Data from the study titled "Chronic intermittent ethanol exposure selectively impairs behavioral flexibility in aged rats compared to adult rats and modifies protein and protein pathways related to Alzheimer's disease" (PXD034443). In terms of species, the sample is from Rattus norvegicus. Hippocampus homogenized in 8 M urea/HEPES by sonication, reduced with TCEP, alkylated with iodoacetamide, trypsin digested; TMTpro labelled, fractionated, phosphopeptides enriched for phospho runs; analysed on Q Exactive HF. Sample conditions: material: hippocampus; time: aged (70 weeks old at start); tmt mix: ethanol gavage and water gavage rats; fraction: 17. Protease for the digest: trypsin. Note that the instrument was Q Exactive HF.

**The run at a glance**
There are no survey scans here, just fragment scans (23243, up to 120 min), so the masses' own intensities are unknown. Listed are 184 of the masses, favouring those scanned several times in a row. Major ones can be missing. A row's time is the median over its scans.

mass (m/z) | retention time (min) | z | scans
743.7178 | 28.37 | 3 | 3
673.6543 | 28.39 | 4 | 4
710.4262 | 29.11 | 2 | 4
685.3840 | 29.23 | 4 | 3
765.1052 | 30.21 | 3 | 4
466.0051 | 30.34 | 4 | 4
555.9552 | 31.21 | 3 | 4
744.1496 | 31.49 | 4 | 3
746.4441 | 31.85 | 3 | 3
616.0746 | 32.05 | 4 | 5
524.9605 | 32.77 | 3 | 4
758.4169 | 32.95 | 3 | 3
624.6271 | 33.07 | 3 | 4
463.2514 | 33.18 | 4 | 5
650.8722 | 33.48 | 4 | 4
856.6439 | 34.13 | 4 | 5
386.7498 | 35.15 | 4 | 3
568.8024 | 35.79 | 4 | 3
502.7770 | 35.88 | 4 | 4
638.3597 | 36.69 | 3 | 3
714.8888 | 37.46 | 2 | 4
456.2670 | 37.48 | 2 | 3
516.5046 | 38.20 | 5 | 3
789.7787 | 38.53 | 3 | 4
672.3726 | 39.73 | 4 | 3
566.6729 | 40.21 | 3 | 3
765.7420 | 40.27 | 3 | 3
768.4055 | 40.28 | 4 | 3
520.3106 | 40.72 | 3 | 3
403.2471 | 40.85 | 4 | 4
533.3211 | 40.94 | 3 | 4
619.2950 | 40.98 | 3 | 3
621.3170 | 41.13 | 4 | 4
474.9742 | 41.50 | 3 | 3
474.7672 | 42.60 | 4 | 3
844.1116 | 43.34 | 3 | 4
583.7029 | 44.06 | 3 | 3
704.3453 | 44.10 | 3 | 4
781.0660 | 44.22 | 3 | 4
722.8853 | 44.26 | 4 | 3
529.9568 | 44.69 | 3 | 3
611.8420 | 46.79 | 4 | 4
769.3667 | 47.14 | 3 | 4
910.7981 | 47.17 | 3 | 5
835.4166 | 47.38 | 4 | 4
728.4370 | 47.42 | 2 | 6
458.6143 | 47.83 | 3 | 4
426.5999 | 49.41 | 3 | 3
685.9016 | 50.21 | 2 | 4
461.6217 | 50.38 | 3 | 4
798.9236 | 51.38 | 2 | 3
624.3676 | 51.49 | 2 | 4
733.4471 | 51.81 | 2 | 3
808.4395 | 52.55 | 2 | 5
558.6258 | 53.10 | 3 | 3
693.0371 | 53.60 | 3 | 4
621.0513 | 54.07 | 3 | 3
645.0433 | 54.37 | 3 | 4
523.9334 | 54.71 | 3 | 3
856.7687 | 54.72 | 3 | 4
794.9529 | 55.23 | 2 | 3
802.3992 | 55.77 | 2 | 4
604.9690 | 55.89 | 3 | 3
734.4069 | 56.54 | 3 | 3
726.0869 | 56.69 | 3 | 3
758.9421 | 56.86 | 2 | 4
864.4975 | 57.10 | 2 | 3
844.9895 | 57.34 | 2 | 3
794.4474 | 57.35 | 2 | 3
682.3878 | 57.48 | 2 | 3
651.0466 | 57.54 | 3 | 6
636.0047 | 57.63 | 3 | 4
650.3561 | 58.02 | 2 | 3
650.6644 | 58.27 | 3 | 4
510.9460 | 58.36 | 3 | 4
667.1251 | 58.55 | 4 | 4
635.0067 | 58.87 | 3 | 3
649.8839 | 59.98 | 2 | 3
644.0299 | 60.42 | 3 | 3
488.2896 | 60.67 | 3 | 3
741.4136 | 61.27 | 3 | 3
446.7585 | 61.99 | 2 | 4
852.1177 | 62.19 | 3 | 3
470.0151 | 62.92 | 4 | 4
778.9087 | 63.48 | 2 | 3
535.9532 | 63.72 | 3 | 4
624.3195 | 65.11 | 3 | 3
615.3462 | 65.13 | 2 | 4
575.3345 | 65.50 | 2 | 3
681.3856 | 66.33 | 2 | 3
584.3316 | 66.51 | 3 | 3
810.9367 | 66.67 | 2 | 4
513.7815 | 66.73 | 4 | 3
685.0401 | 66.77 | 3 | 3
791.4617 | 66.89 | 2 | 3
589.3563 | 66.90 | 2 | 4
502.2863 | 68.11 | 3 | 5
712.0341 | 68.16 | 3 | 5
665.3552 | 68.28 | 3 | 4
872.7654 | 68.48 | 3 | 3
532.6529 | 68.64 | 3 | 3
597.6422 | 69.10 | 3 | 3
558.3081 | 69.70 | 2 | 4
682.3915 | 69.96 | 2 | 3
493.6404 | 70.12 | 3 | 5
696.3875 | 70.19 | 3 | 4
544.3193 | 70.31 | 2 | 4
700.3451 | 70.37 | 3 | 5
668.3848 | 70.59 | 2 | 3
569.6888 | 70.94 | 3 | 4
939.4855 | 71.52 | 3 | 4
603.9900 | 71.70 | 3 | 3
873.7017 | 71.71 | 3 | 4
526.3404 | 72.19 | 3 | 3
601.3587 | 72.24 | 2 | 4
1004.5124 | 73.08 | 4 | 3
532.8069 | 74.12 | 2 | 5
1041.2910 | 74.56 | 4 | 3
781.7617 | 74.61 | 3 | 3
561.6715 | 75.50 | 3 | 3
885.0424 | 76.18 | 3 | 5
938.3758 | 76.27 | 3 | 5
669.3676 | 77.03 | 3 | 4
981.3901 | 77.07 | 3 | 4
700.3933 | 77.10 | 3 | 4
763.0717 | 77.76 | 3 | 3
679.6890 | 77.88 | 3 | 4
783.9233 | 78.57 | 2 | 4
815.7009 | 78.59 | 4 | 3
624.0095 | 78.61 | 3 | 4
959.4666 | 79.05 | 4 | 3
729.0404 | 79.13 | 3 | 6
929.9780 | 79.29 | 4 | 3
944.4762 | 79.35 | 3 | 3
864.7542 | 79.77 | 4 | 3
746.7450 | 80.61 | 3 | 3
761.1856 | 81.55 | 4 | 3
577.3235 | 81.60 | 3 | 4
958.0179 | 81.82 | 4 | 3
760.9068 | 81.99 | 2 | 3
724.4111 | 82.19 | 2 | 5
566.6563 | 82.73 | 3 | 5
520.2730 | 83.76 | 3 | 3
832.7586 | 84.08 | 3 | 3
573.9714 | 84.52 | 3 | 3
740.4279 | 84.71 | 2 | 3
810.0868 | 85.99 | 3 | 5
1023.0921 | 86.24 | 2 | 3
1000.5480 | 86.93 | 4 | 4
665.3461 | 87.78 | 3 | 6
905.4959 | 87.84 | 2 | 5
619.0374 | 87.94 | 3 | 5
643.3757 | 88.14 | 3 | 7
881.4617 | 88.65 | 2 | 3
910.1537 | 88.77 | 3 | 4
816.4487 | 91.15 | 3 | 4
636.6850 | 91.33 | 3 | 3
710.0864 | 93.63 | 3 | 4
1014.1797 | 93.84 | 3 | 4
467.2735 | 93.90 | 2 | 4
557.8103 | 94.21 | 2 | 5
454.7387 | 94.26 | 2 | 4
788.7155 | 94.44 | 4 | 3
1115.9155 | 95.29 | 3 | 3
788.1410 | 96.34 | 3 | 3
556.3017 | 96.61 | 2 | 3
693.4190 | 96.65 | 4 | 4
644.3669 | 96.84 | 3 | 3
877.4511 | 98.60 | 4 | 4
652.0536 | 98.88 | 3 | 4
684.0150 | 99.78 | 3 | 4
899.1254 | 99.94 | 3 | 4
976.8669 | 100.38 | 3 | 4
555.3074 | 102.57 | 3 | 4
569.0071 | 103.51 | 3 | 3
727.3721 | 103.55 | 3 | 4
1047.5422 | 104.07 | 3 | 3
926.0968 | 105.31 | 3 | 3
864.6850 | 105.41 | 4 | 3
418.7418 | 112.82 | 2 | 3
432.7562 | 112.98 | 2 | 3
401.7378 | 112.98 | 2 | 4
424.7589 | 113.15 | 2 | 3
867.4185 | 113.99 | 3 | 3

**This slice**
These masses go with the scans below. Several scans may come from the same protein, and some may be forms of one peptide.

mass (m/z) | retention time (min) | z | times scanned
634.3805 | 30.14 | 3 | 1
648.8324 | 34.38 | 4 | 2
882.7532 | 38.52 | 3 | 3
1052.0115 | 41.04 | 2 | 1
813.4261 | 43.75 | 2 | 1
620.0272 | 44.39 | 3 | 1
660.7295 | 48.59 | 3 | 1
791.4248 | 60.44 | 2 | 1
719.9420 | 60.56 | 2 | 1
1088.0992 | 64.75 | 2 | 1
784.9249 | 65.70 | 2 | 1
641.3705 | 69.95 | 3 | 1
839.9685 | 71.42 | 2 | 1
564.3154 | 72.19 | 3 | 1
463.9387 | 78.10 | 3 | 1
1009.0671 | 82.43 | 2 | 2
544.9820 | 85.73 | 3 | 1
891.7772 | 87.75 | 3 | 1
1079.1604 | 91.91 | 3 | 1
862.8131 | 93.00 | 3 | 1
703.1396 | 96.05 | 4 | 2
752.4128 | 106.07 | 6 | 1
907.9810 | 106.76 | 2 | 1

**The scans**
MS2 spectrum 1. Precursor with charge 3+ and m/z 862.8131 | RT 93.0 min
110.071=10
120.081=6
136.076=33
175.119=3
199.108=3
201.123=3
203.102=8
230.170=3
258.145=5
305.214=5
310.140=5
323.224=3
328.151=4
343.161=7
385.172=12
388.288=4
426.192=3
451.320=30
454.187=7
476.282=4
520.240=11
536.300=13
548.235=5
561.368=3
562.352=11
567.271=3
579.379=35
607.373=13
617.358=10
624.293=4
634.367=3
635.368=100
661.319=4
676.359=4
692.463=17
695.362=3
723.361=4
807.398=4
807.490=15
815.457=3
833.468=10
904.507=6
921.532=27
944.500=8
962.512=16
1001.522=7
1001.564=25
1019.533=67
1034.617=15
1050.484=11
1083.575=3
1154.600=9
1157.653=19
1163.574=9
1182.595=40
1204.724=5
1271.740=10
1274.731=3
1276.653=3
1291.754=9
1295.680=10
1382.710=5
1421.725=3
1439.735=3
Fragment annotation:
mz,ion
136.076,immonium Y
199.108,internal-PT
201.123,internal-IS
258.145,internal-ISG
305.214,cleaved tag
310.140,internal-PTE-H2O
328.151,internal-PTE
343.161,internal-LND
385.172,internal-PTEG
451.320,y1
536.300,b3
548.235,internal-PTEGY
561.368,y2-H2O
562.352,y2-NH3
579.379,y2
607.373,a4
617.358,b4-H2O
635.368,b4
661.319,internal-PTEGYI
692.463,y3
807.490,y4
815.457,b6-H2O
833.468,b6
904.507,y5-NH3
921.532,y5
944.500,b7-H2O
962.512,b7
1001.522,b8-H2O
1019.533,b8
1034.617,y6
1154.600,a9
1182.595,b9
1204.724,y8
1274.731,y9-NH3
1291.754,y9
1295.680,b10
1382.710,b11
1421.725,b12-H2O
1439.735,b12
Peptide candidates:
#1 [TMTpro]-GSSVPTEGYISGLLNDIQK[TMTpro] - 0.99
Protein: non-specific serine/threonine protein kinase (Pak6, A0ABK0LCF1)

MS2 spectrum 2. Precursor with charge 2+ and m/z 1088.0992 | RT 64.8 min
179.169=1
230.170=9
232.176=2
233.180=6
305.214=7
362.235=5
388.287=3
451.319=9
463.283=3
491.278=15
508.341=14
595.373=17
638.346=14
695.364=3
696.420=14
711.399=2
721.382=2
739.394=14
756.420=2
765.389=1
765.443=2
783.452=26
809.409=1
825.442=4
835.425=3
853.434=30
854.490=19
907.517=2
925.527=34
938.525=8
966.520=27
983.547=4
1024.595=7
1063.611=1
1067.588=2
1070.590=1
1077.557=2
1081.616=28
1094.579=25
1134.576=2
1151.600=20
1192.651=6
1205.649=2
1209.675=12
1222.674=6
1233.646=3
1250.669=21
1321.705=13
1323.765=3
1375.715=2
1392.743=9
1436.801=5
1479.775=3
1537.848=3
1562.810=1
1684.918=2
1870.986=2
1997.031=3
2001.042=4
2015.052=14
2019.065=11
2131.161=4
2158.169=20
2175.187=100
Fragment annotation:
mz,ion
305.214,cleaved tag
362.235,b1
451.319,y1
463.283,a2
491.278,b2
508.341,y2
595.373,y3
638.346,b3
696.420,y4
711.399,a4
721.382,b4-H2O
739.394,b4
765.443,y5-H2O
783.452,y5
825.442,a5
835.425,b5-H2O
853.434,b5
854.490,y6
907.517,y7-H2O
925.527,y7
938.525,a6
966.520,b6
1024.595,y8
1063.611,y9-H2O
1077.557,b7-NH3
1081.616,y9
1094.579,b7
1134.576,b8-NH3
1151.600,b8
1192.651,y10-NH3
1209.675,y10
1222.674,a9
1233.646,b9-NH3
1250.669,b9
1321.705,b10
1375.715,b11-NH3
1392.743,b11
1436.801,y12
1479.775,b12
1537.848,y13
1562.810,b13-H2O
1684.918,y14
2175.187,precursor
Peptide candidates:
#1 [TMTpro]-GEFTNLQGVAASTSGK[TMTpro] - 0.99
Protein: Tripartite motif-containing protein 2 (Trim2, D3ZQG6)

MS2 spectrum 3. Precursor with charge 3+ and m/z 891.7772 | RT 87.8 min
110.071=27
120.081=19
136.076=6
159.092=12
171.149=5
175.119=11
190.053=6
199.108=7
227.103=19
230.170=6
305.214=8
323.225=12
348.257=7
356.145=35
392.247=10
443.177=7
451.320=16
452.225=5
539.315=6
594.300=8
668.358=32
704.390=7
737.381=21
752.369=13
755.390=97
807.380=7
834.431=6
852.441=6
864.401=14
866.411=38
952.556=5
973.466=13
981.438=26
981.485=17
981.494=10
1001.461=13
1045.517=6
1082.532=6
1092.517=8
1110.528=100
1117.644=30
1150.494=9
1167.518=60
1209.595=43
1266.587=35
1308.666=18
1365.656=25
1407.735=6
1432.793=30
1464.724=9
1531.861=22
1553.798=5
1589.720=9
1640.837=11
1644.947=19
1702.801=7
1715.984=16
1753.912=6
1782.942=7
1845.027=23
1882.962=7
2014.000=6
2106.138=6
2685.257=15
Fragment annotation:
mz,ion
120.081,immonium F
136.076,immonium Y
159.092,immonium W
175.119,y1
199.108,internal-PE-CO
227.103,internal-PE
305.214,cleaved tag
356.145,internal-PEE
392.247,b1
443.177,internal-ESPE
452.225,y3
539.315,b2
594.300,y5
668.358,b3
737.381,b4-H2O
752.369,y7
755.390,b4
834.431,b5-H2O
852.441,b5
866.411,y8
981.438,y9
981.485,b6
1082.532,a7
1092.517,b7-H2O
1110.528,b7
1150.494,y10-NH3
1167.518,y10
1209.595,b8
1266.587,y11
1308.666,b9
1365.656,y12
1407.735,b10
1464.724,y13
Peptide candidates:
#1 [TMTpro]-SFESPEEVVVVWDNGTAANYR - 0.99
Protein: E3 ubiquitin-protein ligase MIB1 (Mib1, D3ZUV2)

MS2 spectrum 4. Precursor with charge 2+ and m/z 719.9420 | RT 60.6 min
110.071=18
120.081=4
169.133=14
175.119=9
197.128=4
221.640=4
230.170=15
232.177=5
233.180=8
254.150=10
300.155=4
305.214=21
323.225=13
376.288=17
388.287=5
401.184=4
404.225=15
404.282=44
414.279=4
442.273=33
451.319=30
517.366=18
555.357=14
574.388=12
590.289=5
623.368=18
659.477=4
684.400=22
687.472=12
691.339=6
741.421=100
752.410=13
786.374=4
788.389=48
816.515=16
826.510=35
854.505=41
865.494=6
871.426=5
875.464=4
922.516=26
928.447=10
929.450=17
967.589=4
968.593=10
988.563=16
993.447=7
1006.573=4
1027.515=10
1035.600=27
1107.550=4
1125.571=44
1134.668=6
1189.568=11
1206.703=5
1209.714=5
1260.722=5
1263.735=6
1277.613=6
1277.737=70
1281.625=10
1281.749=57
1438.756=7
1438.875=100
Fragment annotation:
mz,ion
300.155,internal-GLE
305.214,cleaved tag
376.288,a1
404.282,b1
451.319,y1
517.366,b2
574.388,b3
623.368,y3
659.477,a4
687.472,b4
752.410,y4
816.515,b5
865.494,y5
922.516,y6
988.563,b7
1035.600,y7
1438.875,precursor
Peptide candidates:
#1 [TMTpro]-VIGLEGDK[TMTpro] - 0.99
Protein: Mitochondrial inner membrane protease subunit (rCG_27139, A6HNX7)
Another precursor seems to contribute: [TMTpro]-HLEGLLPVGM[Oxidation]PTADTQR (3+), giving y1 175.119, y3 404.225, b2 555.357, y5 590.289, b3 684.400, y6 691.339, b4 741.421, y7 788.389, b5 854.505, b6 967.589

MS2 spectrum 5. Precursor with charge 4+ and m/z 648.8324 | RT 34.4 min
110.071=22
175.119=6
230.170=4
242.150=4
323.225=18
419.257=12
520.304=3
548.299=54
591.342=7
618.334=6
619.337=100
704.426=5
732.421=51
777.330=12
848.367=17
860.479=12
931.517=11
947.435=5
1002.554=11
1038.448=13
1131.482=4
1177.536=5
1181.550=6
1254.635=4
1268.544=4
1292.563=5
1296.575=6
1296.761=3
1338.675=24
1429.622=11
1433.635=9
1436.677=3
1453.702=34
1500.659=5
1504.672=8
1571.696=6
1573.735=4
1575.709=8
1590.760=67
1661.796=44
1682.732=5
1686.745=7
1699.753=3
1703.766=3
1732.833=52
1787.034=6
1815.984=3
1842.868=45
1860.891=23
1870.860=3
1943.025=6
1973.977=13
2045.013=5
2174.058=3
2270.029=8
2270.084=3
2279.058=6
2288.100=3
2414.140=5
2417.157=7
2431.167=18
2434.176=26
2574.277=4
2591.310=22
Fragment annotation: none
Peptide candidates: no peptide assigned

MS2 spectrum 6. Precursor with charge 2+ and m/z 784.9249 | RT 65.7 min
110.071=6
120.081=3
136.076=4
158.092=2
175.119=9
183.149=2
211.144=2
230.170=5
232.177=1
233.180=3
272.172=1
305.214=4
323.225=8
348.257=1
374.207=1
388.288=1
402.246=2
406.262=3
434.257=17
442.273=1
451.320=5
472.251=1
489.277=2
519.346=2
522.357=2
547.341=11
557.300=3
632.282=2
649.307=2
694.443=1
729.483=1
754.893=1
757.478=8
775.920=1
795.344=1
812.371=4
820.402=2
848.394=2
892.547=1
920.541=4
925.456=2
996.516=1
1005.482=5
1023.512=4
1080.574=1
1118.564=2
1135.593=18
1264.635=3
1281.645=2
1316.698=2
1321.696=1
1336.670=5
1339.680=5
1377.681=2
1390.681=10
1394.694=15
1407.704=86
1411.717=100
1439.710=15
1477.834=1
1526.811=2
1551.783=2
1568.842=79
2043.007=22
Fragment annotation:
mz,ion
136.076,immonium Y
158.092,y1-NH3
175.119,y1
305.214,cleaved tag
374.207,internal-PLY
402.246,y4
406.262,a1
434.257,b1
472.251,y5-NH3
489.277,y5
519.346,a2
547.341,b2
632.282,y6-NH3
649.307,y6
729.483,a4
757.478,b4
775.920,precursor-H2O^2
795.344,y7-NH3
812.371,y7
892.547,a5
920.541,b5
925.456,y8
1005.482,y9-NH3
1080.574,b6
1118.564,y10-NH3
1135.593,y10
1281.645,b9
1568.842,precursor
Peptide candidates:
#1 [TMTpro]-ELPLYC[Carbamidomethyl]SGGLR - 0.99
Protein: Beclin-1 (Becn1, Q91XJ1)

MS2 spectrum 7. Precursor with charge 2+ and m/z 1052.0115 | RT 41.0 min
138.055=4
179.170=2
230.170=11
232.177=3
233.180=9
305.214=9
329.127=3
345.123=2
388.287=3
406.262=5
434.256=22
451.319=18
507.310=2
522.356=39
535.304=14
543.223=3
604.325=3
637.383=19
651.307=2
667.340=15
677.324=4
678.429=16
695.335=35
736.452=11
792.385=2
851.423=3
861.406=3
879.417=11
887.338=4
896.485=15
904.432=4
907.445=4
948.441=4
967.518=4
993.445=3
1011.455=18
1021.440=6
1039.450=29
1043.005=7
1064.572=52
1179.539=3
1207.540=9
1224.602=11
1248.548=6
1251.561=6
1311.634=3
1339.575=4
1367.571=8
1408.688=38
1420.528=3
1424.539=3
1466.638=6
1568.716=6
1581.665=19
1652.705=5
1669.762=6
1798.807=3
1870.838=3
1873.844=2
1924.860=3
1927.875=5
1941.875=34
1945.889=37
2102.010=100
Fragment annotation:
mz,ion
305.214,cleaved tag
329.127,internal-C[Carbamidomethyl]PA
345.123,internal-C[Carbamidomethyl]PS
406.262,a1
434.256,b1
451.319,y1
507.310,a2
522.356,y2
535.304,b2
543.223,internal-PAC[Carbamidomethyl]VD
637.383,y3
667.340,a3
677.324,b3-H2O
695.335,b3
736.452,y4
792.385,b4
851.423,a5
861.406,b5-H2O
879.417,b5
896.485,y5
967.518,y6
1011.455,a6
1021.440,b6-H2O
1039.450,b6
1043.005,precursor-H2O^2
1064.572,y7
1179.539,a8
1207.540,b8
1224.602,y8
1311.634,y9
1339.575,a9
1367.571,b9
1408.688,y10
1466.638,b10
1568.716,y11
1581.665,b11
1652.705,b12
1669.762,y12
Peptide candidates:
#1 [TMTpro]-ETC[Carbamidomethyl]PSC[Carbamidomethyl]PAC[Carbamidomethyl]VDAK[TMTpro] - 0.99
Protein: Rho GTPase-activating protein 35 (Arhgap35, P81128)

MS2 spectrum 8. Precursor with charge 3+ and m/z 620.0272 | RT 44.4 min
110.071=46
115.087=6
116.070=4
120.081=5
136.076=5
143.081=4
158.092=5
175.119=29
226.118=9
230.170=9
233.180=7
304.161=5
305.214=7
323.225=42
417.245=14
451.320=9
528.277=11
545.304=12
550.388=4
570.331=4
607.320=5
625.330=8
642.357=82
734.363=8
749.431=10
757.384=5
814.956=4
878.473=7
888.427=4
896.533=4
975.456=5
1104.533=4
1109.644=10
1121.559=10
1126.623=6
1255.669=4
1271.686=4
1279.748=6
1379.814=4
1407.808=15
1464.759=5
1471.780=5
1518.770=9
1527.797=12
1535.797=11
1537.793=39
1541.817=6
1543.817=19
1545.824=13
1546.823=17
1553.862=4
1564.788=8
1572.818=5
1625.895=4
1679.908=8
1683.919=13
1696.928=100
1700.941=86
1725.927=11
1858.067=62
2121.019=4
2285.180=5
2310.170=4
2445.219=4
Fragment annotation:
mz,ion
136.076,immonium Y
158.092,y1-NH3
175.119,y1
305.214,cleaved tag
749.431,y6
878.473,y7
1104.533,y9-NH3
1109.644,b4
1121.559,y9
1279.748,b6
1379.814,a7
1407.808,b7
1858.067,precursor
Peptide candidates:
#1 [TMTpro]-K[TMTpro]NEELGQLYR - 0.90
Protein: Pyridoxine-5'-phosphate oxidase (Pnpo, O88794)

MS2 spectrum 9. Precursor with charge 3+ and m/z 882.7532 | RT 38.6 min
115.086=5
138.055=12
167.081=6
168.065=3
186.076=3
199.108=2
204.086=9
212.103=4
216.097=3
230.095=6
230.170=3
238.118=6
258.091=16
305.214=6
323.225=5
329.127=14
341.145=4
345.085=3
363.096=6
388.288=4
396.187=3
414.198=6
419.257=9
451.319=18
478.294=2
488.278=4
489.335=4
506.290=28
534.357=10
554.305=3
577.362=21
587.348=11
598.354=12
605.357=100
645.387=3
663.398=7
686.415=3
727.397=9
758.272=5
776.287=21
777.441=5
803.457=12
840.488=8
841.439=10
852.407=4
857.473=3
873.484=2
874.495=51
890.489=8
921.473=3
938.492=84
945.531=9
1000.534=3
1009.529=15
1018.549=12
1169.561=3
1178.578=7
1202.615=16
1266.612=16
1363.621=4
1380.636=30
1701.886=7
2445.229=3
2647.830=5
Fragment annotation:
mz,ion
199.108,internal-PT
212.103,internal-PN
216.097,internal-SQ
230.095,internal-PC[Carbamidomethyl]-CO
258.091,internal-PC[Carbamidomethyl]
305.214,cleaved tag
329.127,internal-PC[Carbamidomethyl]A
341.145,internal-PNE
345.085,internal-C[Carbamidomethyl]SD-H2O
363.096,internal-C[Carbamidomethyl]SD
414.198,internal-PTSQ
419.257,b1
451.319,y1
478.294,a2
488.278,b2-H2O
506.290,b2
534.357,y2-CH4SO
577.362,a3
587.348,b3-H2O
598.354,y2
605.357,b3
663.398,y3-CH4SO
727.397,y3
777.441,y4-CH4SO
803.457,b5
841.439,y4
874.495,y5-CH4SO
890.489,b6
921.473,y5-NH3
938.492,y5
945.531,y6-CH4SO
1000.534,b7-H2O
1009.529,y6
1018.549,b7
1169.561,y7
1178.578,b8
1202.615,y8-CH4SO
1266.612,y8
1363.621,b10-NH3
1380.636,b10
Peptide candidates:
#1 [TMTpro]-NSVPTSQC[Carbamidomethyl]SDPC[Carbamidomethyl]APNEM[Oxidation]K[TMTpro] - 0.99
Protein: Metabotropic glutamate receptor 3 (Grm3, P31422)

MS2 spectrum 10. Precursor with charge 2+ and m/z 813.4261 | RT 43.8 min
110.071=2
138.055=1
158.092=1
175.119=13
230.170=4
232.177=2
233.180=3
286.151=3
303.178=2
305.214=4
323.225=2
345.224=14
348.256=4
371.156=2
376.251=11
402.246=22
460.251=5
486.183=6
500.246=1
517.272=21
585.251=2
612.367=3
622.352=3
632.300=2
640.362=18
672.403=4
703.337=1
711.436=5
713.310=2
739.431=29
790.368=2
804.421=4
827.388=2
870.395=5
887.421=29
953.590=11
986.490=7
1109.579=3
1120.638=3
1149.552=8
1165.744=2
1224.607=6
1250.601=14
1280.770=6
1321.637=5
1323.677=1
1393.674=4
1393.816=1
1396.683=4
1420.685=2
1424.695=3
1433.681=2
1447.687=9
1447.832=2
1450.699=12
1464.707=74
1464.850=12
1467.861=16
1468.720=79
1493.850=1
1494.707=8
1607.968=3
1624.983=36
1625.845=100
Fragment annotation:
mz,ion
158.092,y1-NH3
175.119,y1
286.151,y2-NH3
303.178,y2
305.214,cleaved tag
348.256,a1
371.156,internal-PSAD
376.251,b1
402.246,y3
486.183,internal-PSADD
500.246,y4-NH3
517.272,y4
585.251,internal-PSADDV
612.367,a3
622.352,b3-H2O
632.300,y5
640.362,b3
703.337,y6
711.436,a4
739.431,b4
790.368,y7
804.421,precursor-H2O^2
870.395,y8-NH3
887.421,y8
986.490,y9
1109.579,b8
1149.552,y10
1224.607,b9
1250.601,y11
1323.677,b10
1625.845,precursor
Peptide candidates:
#1 [TMTpro]-ATYVPSADDVQR - 0.99
Protein: Adhesion G protein-coupled receptor B2 (Adgrb2, D3ZN99)

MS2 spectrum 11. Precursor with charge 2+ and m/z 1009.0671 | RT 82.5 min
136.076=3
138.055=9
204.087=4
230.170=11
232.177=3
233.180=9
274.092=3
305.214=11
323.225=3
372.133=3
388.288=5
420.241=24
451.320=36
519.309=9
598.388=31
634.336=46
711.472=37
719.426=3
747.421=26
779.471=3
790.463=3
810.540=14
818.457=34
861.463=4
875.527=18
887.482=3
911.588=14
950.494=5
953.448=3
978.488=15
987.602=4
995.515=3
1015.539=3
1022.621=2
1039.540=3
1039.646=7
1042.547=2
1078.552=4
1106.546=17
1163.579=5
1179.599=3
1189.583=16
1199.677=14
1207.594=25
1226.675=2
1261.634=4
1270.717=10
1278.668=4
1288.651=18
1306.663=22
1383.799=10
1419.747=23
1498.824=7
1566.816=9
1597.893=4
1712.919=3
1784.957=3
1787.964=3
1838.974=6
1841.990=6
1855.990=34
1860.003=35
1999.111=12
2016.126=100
Fragment annotation:
mz,ion
305.214,cleaved tag
420.241,b1
451.320,y1
519.309,b2
598.388,y2
634.336,b3
711.472,y3
719.426,a4
747.421,b4
790.463,a5
810.540,y4
818.457,b5
911.588,y5
950.494,a6
978.488,b6
1022.621,y6-NH3
1039.646,y6
1078.552,a7
1106.546,b7
1179.599,a8
1189.583,b8-H2O
1199.677,y7
1207.594,b8
1270.717,y8
1278.668,a9
1288.651,b9-H2O
1306.663,b9
1383.799,y9
1419.747,b10
1498.824,y10
1566.816,b11
1597.893,y11
Peptide candidates:
#1 [TMTpro]-DVDLAC[Carbamidomethyl]QTVLFK[TMTpro] - 0.99
Protein: Adhesion G protein-coupled receptor B2 (Adgrb2, D3ZN99)

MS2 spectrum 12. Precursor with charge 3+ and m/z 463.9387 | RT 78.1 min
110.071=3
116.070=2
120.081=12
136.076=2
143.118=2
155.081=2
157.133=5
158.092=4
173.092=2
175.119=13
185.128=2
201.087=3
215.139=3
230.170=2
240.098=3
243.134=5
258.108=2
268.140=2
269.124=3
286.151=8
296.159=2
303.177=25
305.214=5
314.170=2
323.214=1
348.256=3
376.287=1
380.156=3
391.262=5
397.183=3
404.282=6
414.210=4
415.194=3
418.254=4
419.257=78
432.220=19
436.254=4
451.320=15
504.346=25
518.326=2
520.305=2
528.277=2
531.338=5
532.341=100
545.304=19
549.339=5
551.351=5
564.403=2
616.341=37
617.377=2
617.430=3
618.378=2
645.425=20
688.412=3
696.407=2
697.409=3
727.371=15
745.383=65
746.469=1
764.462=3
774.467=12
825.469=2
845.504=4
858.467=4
Fragment annotation:
mz,ion
157.133,internal-AL-CO
158.092,y1-NH3
173.092,internal-EA-CO
175.119,y1
185.128,internal-AL
201.087,internal-EA
215.139,internal-LE-CO
240.098,internal-EQ-H2O
243.134,internal-LE
258.108,internal-EQ
286.151,y2-NH3
296.159,internal-LEA-H2O
303.177,y2
305.214,cleaved tag
314.170,internal-LEA
391.262,a1
414.210,y3-H2O
415.194,y3-NH3
419.257,b1
432.220,y3
504.346,a2
528.277,y4-NH3
532.341,b2
545.304,y4
616.341,y5
617.430,a3
645.425,b3
727.371,y6-H2O
745.383,y6
746.469,a4
774.467,b4
845.504,b5
858.467,y7
Peptide candidates:
#1 [TMTpro]-NLLEALEQR - 0.99
Protein: Coiled-coil and C2 domain-containing protein 1A (Cc2d1a, Q66HA5)

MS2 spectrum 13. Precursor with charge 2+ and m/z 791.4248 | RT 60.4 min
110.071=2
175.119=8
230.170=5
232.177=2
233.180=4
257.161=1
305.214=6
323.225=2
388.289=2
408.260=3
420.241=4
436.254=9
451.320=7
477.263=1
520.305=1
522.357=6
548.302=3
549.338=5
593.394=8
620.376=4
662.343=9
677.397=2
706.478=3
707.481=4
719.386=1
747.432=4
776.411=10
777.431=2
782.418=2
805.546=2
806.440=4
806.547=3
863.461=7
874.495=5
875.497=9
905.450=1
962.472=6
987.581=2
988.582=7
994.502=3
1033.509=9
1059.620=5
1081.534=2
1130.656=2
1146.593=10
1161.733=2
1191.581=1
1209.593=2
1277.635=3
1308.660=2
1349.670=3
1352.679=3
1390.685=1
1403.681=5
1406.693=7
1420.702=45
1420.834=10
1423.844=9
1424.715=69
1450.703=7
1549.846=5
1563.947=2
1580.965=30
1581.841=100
Fragment annotation:
mz,ion
175.119,y1
257.161,y2-NH3
305.214,cleaved tag
408.260,a1
436.254,b1
549.338,b2
620.376,b3
677.397,b4
719.386,y6
776.411,y7
782.418,precursor-H2O^2
806.440,b5
863.461,b6
905.450,y8
962.472,y9
994.502,b7
1033.509,y10
1081.534,b8
1146.593,y11
1191.581,b9-H2O
1209.593,b9
1308.660,b10
1581.841,precursor
Peptide candidates:
#1 [TMTpro]-MLAGEGMSQVVR - 0.99
Protein: Adhesion G protein-coupled receptor B2 (Adgrb2, D3ZN99)

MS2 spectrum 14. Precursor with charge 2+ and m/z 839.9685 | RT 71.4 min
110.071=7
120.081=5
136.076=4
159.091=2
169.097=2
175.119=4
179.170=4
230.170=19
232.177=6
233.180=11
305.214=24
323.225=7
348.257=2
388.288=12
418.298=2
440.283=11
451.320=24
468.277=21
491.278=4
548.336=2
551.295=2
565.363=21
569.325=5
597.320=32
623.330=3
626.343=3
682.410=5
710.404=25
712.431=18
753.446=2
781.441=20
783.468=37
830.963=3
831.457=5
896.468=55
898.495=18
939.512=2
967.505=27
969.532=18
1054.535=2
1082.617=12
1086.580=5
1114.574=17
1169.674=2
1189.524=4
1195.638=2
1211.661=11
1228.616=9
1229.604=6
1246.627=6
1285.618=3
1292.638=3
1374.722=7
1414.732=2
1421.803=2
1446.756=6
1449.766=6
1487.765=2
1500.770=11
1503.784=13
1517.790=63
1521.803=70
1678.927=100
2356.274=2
Fragment annotation:
mz,ion
120.081,immonium F
136.076,immonium Y
305.214,cleaved tag
440.283,a1
451.320,y1
468.277,b1
548.336,y2-NH3
565.363,y2
569.325,a2
597.320,b2
682.410,a3
710.404,b3
712.431,y3
753.446,a4
781.441,b4
783.468,y4
830.963,precursor-H2O^2
831.457,precursor-NH3^2
896.468,b5
898.495,y5
939.512,a6
967.505,b6
969.532,y6
1082.617,y7
1086.580,a7
1114.574,b7
1211.661,y8
1228.616,b8
1678.927,precursor
Peptide candidates:
#1 [TMTpro]-YELADAFNK[TMTpro] - 0.99
Protein: E3 ubiquitin-protein ligase (Ubr1, D5MTG9)

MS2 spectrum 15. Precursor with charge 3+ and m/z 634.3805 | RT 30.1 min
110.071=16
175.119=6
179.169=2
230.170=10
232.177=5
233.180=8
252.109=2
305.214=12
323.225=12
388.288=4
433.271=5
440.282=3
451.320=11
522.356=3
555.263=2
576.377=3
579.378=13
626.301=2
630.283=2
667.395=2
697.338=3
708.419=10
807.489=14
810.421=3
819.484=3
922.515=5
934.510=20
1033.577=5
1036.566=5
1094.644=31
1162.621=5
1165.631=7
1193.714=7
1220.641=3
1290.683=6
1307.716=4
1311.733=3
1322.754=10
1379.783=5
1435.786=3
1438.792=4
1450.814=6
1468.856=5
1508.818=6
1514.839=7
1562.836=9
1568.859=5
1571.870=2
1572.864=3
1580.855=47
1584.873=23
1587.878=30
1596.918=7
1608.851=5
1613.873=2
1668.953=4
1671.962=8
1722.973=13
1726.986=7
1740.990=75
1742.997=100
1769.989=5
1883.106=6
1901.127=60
Fragment annotation:
mz,ion
305.214,cleaved tag
433.271,b1
451.320,y1
522.356,y2
579.378,y3
708.419,y4
807.489,y5
922.515,y6
1036.566,y7
1094.644,b4
1193.714,b5
1322.754,b6
1379.783,b7
1450.814,b8
1468.856,y8
1901.127,precursor
Peptide candidates:
#1 [TMTpro]-QK[TMTpro]NDVEGAK[TMTpro] - 0.99
Protein: Coiled-coil and C2 domain-containing protein 1A (Cc2d1a, Q66HA5)

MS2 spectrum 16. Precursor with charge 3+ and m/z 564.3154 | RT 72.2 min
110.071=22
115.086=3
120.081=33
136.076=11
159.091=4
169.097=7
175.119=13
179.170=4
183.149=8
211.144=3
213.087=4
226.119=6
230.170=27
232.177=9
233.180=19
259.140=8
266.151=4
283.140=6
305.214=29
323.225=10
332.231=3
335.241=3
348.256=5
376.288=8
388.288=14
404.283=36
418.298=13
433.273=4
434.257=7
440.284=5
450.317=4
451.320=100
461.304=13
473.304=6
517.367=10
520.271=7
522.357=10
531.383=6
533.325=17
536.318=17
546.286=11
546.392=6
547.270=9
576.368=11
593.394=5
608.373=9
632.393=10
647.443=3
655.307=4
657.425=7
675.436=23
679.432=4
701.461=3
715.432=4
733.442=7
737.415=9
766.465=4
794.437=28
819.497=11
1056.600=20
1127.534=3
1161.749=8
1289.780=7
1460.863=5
Fragment annotation:
mz,ion
120.081,immonium F
305.214,cleaved tag
376.288,a1
404.283,b1
451.320,y1
461.304,b2
546.392,y2-H2O
608.373,b3
679.432,y3
737.415,b4
766.465,y4
794.437,b5
1127.534,b8
Peptide candidates:
#1 [TMTpro]-VGFEGMSDLK[TMTpro] - 0.99
Protein: E3 ubiquitin-protein ligase MIB1 (Mib1, D3ZUV2)

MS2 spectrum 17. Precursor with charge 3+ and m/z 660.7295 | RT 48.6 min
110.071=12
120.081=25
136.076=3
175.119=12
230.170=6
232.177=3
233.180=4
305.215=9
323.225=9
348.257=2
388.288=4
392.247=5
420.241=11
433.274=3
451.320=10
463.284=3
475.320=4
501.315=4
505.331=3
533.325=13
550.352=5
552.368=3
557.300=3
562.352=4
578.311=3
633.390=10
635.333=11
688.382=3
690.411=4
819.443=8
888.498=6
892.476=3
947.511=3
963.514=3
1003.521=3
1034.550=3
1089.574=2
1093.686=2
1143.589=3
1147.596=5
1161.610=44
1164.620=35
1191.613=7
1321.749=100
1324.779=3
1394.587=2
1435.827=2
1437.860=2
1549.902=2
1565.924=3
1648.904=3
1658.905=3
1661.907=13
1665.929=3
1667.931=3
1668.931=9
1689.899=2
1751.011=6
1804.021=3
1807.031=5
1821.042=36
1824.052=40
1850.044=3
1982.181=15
Fragment annotation: none
Peptide candidates: no reliable match

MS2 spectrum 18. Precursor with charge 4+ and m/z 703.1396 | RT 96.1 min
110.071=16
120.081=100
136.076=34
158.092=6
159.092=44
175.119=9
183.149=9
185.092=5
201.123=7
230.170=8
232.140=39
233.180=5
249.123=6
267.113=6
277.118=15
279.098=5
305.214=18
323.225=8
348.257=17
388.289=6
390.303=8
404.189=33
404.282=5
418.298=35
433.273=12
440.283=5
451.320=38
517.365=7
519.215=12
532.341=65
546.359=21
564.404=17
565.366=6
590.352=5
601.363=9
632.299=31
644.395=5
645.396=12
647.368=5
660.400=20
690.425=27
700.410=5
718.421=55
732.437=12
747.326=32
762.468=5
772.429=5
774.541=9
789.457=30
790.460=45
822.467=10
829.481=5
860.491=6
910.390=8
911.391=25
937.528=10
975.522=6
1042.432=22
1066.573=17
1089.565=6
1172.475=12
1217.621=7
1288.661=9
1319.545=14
Fragment annotation:
mz,ion
120.081,immonium F
159.092,immonium W
305.214,cleaved tag
433.273,b1
451.320,y1
546.359,b2
564.404,y2
732.437,b3
774.541,y4
860.491,b4
975.522,b5
1089.565,b6
1217.621,b7
1288.661,b8
Peptide candidates:
#1 [TMTpro]-QIWQDNQALFGDEVSPLLK[TMTpro] - 0.99
Protein: Negative elongation factor complex member B (Nelfb, D4ACV0)
Another precursor seems to contribute: [TMTpro]-LNWAFEMYDLDGDGR (3+), giving y1 175.119, y2 232.140, y4 404.189, y5 519.215, b2 532.341, y6 632.299, b3 718.421, y7 747.326, b4 789.457, y8 910.390

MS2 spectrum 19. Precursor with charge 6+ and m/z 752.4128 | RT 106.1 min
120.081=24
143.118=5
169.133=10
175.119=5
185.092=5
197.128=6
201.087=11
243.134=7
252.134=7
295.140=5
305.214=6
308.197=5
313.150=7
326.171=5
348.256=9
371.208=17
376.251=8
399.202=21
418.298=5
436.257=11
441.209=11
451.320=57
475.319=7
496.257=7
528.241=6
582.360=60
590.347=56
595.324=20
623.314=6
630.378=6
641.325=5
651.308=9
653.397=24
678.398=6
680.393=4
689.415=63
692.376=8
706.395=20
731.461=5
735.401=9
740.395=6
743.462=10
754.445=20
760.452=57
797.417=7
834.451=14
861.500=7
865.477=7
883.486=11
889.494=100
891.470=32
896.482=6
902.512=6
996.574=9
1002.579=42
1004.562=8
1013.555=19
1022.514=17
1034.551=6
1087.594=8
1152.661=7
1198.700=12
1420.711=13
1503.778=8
Fragment annotation:
mz,ion
120.081,immonium F
169.133,internal-PV-CO
185.092,internal-PS
197.128,internal-PV
201.087,internal-AE
243.134,internal-EL
252.134,internal-PPG
295.140,internal-PSQ-H2O
305.214,cleaved tag
308.197,internal-PPI
313.150,internal-PSQ
348.256,a1
376.251,b1
399.202,internal-PPGF
436.257,internal-PPIQ
441.209,internal-PSQQ
451.320,y1
475.319,b2
496.257,internal-PPGFP
528.241,internal-PSQQS
582.360,y2
590.347,b3
595.324,internal-PVPPGF
641.325,internal-PSQQSL
653.397,y3
689.415,b4
754.445,y4
760.452,b5
861.500,a6
865.477,y5-H2O
883.486,y5
889.494,b6
996.574,y6
1002.579,b7
1152.661,y8
1198.700,b9
Peptide candidates:
#1 [TMTpro]-AVDVAELPVPPGFPPIQGLESAEPSQQSLVGVLETAMK[TMTpro] - 0.90
Protein: Coiled-coil and C2 domain-containing protein 1A (Cc2d1a, Q66HA5)

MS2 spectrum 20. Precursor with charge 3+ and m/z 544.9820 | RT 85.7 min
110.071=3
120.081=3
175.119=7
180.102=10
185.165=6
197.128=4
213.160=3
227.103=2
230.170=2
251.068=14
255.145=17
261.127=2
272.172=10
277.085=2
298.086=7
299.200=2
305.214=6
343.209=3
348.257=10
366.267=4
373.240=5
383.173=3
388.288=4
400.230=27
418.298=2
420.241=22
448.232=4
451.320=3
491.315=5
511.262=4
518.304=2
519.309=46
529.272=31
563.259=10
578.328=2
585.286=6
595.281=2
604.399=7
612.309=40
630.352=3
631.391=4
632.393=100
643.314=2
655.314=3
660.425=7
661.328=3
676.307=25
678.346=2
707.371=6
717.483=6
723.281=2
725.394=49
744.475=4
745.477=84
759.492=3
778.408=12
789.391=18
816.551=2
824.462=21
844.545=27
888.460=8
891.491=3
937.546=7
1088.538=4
Fragment annotation:
mz,ion
175.119,y1
185.165,internal-VL-CO
213.160,internal-VL
255.145,y2-NH3
261.127,internal-LM[Oxidation]
272.172,y2
277.085,internal-M[Oxidation]E
305.214,cleaved tag
343.209,y3
400.230,y4
420.241,b1
491.315,a2
511.262,y5-H2O
519.309,b2
529.272,y5
604.399,a3
612.309,y6-CH4SO
632.393,b3
676.307,y6
717.483,a4
725.394,y7-CH4SO
745.477,b4
789.391,y7
816.551,a5
824.462,y8-CH4SO
844.545,b5
888.460,y8
937.546,y9-CH4SO
Peptide candidates:
#1 [TMTpro]-DVLLVLM[Oxidation]EGAPR - 0.99
Protein: Probable proton-coupled zinc antiporter SLC30A3 (Slc30a3, Q6QIX3)

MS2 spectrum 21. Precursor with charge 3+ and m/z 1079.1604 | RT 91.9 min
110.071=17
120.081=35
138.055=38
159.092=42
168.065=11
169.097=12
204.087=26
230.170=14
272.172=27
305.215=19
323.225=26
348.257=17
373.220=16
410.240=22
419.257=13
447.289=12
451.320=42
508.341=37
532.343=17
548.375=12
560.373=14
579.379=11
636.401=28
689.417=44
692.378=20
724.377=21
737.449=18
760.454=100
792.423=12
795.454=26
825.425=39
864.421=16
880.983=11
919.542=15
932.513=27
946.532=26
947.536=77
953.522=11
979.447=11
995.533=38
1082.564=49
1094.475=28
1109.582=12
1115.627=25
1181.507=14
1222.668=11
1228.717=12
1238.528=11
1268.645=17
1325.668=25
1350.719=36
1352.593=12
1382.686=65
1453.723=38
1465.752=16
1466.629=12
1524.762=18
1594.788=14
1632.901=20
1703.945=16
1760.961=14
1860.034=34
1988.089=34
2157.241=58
Fragment annotation:
mz,ion
120.081,immonium F
159.092,immonium W
272.172,y2
305.215,cleaved tag
373.220,y3
419.257,b1
532.343,b2
692.378,b3
724.377,y6
825.425,y7
864.421,b5
979.447,b6
995.533,y9
1082.564,y10
1094.475,b7
1181.507,b8
1238.528,b9
1268.645,y11
1325.668,y12
1382.686,y13
1453.723,y14
1524.762,y15
Peptide candidates:
#1 [TMTpro]-NLC[Carbamidomethyl]GDDDSGGGGGSGTAAGGWSGITGFFTPR - 0.99
Protein: Tyrosine-protein kinase (Abl2, A0ABK0LAB0)

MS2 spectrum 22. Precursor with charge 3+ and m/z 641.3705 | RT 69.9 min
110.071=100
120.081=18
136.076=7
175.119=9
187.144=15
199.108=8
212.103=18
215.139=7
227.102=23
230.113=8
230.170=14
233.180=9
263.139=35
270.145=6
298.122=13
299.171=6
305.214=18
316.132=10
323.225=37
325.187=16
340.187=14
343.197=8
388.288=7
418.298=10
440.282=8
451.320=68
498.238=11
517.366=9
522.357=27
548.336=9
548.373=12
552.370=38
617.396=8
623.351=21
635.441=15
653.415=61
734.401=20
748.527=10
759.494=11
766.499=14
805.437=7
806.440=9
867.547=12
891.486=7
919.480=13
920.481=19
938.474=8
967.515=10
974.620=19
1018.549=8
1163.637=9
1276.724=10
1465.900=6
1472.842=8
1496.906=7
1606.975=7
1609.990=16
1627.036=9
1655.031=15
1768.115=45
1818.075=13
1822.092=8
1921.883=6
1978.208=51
Fragment annotation:
mz,ion
212.103,b2-H2O
230.113,b2
298.122,internal-PMS-H2O
299.171,internal-IGQ
305.214,cleaved tag
316.132,internal-PMS
325.187,b3-H2O
343.197,b3
451.320,y1
552.370,y2
623.351,b6-H2O
653.415,y3
766.499,y4
867.547,y5
938.474,b9-H2O
Peptide candidates:
#1 QTIIGQPMSVTITTK[TMTpro] - 0.99
Protein: Tripartite motif-containing protein 2 (Trim2, D3ZQG6)

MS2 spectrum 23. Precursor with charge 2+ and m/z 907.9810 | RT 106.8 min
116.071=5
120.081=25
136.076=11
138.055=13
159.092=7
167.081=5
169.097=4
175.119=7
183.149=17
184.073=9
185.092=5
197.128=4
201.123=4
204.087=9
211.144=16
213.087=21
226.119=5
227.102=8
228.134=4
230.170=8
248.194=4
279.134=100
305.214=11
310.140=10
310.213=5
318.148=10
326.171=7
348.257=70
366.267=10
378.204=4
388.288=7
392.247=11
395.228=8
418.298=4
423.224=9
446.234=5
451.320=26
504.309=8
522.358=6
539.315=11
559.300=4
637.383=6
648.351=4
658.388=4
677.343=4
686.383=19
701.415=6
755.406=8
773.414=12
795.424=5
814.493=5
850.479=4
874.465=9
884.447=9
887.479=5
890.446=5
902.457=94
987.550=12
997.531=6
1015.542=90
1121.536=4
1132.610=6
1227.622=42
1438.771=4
Fragment annotation:
mz,ion
120.081,immonium F
136.076,immonium Y
183.149,internal-LP-CO
185.092,internal-PD-CO
197.128,internal-VP
211.144,internal-LP
213.087,internal-PD
279.134,y2
305.214,cleaved tag
310.140,internal-PDP
310.213,internal-PLV
326.171,internal-LPD
378.204,y3
392.247,b1
423.224,internal-LPDP
539.315,b2
658.388,a3
686.383,b3
755.406,b4-H2O
773.414,b4
874.465,a5
884.447,b5-H2O
902.457,b5
987.550,a6
997.531,b6-H2O
1015.542,b6
1227.622,b8
Peptide candidates:
#1 [TMTpro]-SFFSELPDPLVPY - 0.99
Protein: Rho GTPase-activating protein 35 (Arhgap35, P81128)

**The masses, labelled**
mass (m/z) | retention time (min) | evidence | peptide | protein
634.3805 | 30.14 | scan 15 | [TMTpro]-QK[TMTpro]NDVEGAK[TMTpro] | Cc2d1a
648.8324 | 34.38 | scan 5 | unlabelled | -
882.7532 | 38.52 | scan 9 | [TMTpro]-NSVPTSQC[Carbamidomethyl]SDPC[Carbamidomethyl]APNEM[Oxidation]K[TMTpro] | Grm3
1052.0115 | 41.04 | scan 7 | [TMTpro]-ETC[Carbamidomethyl]PSC[Carbamidomethyl]PAC[Carbamidomethyl]VDAK[TMTpro] | Arhgap35
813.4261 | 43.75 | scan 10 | [TMTpro]-ATYVPSADDVQR | Adgrb2
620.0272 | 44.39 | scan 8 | [TMTpro]-K[TMTpro]NEELGQLYR | Pnpo
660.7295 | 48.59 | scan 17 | unlabelled | -
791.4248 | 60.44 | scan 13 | [TMTpro]-MLAGEGMSQVVR | Adgrb2
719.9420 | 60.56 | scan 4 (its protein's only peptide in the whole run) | [TMTpro]-VIGLEGDK[TMTpro] | Mitochondrial inner membrane protease subunit (A6HNX7) (rests on one peptide)
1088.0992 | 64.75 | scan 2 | [TMTpro]-GEFTNLQGVAASTSGK[TMTpro] | Trim2
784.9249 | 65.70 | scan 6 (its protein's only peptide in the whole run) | [TMTpro]-ELPLYC[Carbamidomethyl]SGGLR | Becn1 (rests on one peptide)
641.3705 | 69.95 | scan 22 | QTIIGQPMSVTITTK[TMTpro] | Trim2
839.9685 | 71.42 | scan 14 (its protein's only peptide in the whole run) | [TMTpro]-YELADAFNK[TMTpro] | Ubr1 (rests on one peptide)
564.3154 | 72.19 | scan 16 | [TMTpro]-VGFEGMSDLK[TMTpro] | Mib1
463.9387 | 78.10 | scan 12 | [TMTpro]-NLLEALEQR | Cc2d1a
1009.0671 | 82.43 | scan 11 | [TMTpro]-DVDLAC[Carbamidomethyl]QTVLFK[TMTpro] | Adgrb2
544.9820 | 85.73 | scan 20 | [TMTpro]-DVLLVLM[Oxidation]EGAPR | Slc30a3
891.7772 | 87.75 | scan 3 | [TMTpro]-SFESPEEVVVVWDNGTAANYR | Mib1
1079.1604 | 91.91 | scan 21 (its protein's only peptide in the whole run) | [TMTpro]-NLC[Carbamidomethyl]GDDDSGGGGGSGTAAGGWSGITGFFTPR | Abl2 (rests on one peptide)
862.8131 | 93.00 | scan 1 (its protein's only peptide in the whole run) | [TMTpro]-GSSVPTEGYISGLLNDIQK[TMTpro] | Pak6 (rests on one peptide)
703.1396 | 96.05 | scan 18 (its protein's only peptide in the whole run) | [TMTpro]-QIWQDNQALFGDEVSPLLK[TMTpro] | Nelfb (rests on one peptide)
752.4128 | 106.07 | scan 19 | [TMTpro]-AVDVAELPVPPGFPPIQGLESAEPSQQSLVGVLETAMK[TMTpro] | Cc2d1a
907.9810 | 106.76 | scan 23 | [TMTpro]-SFFSELPDPLVPY | Arhgap35

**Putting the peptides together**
- Scans 2 and 22: 2 peptides of Tripartite motif-containing protein 2 (Trim2, D3ZQG6). These scans cover residues 337-351 and 484-499 of its 744 residues.
- Scans 3 and 16: 2 peptides of E3 ubiquitin-protein ligase MIB1 (Mib1, D3ZUV2). These scans cover residues 41-61 and 207-216 of its 1006 residues.
- Scans 7 and 23: 2 peptides of Rho GTPase-activating protein 35 (Arhgap35, P81128). These scans cover residues 557-569 and 1323-1335 of its 1499 residues.
- Scans 10, 11 and 13: 3 peptides of Adhesion G protein-coupled receptor B2 (Adgrb2, D3ZN99). These scans cover residues 599-610, 643-654 and 1239-1250 of its 1560 residues.
- Scans 12, 15 and 19: 3 peptides of Coiled-coil and C2 domain-containing protein 1A (Cc2d1a, Q66HA5). These scans cover residues 339-347, 389-426 and 504-512 of its 941 residues.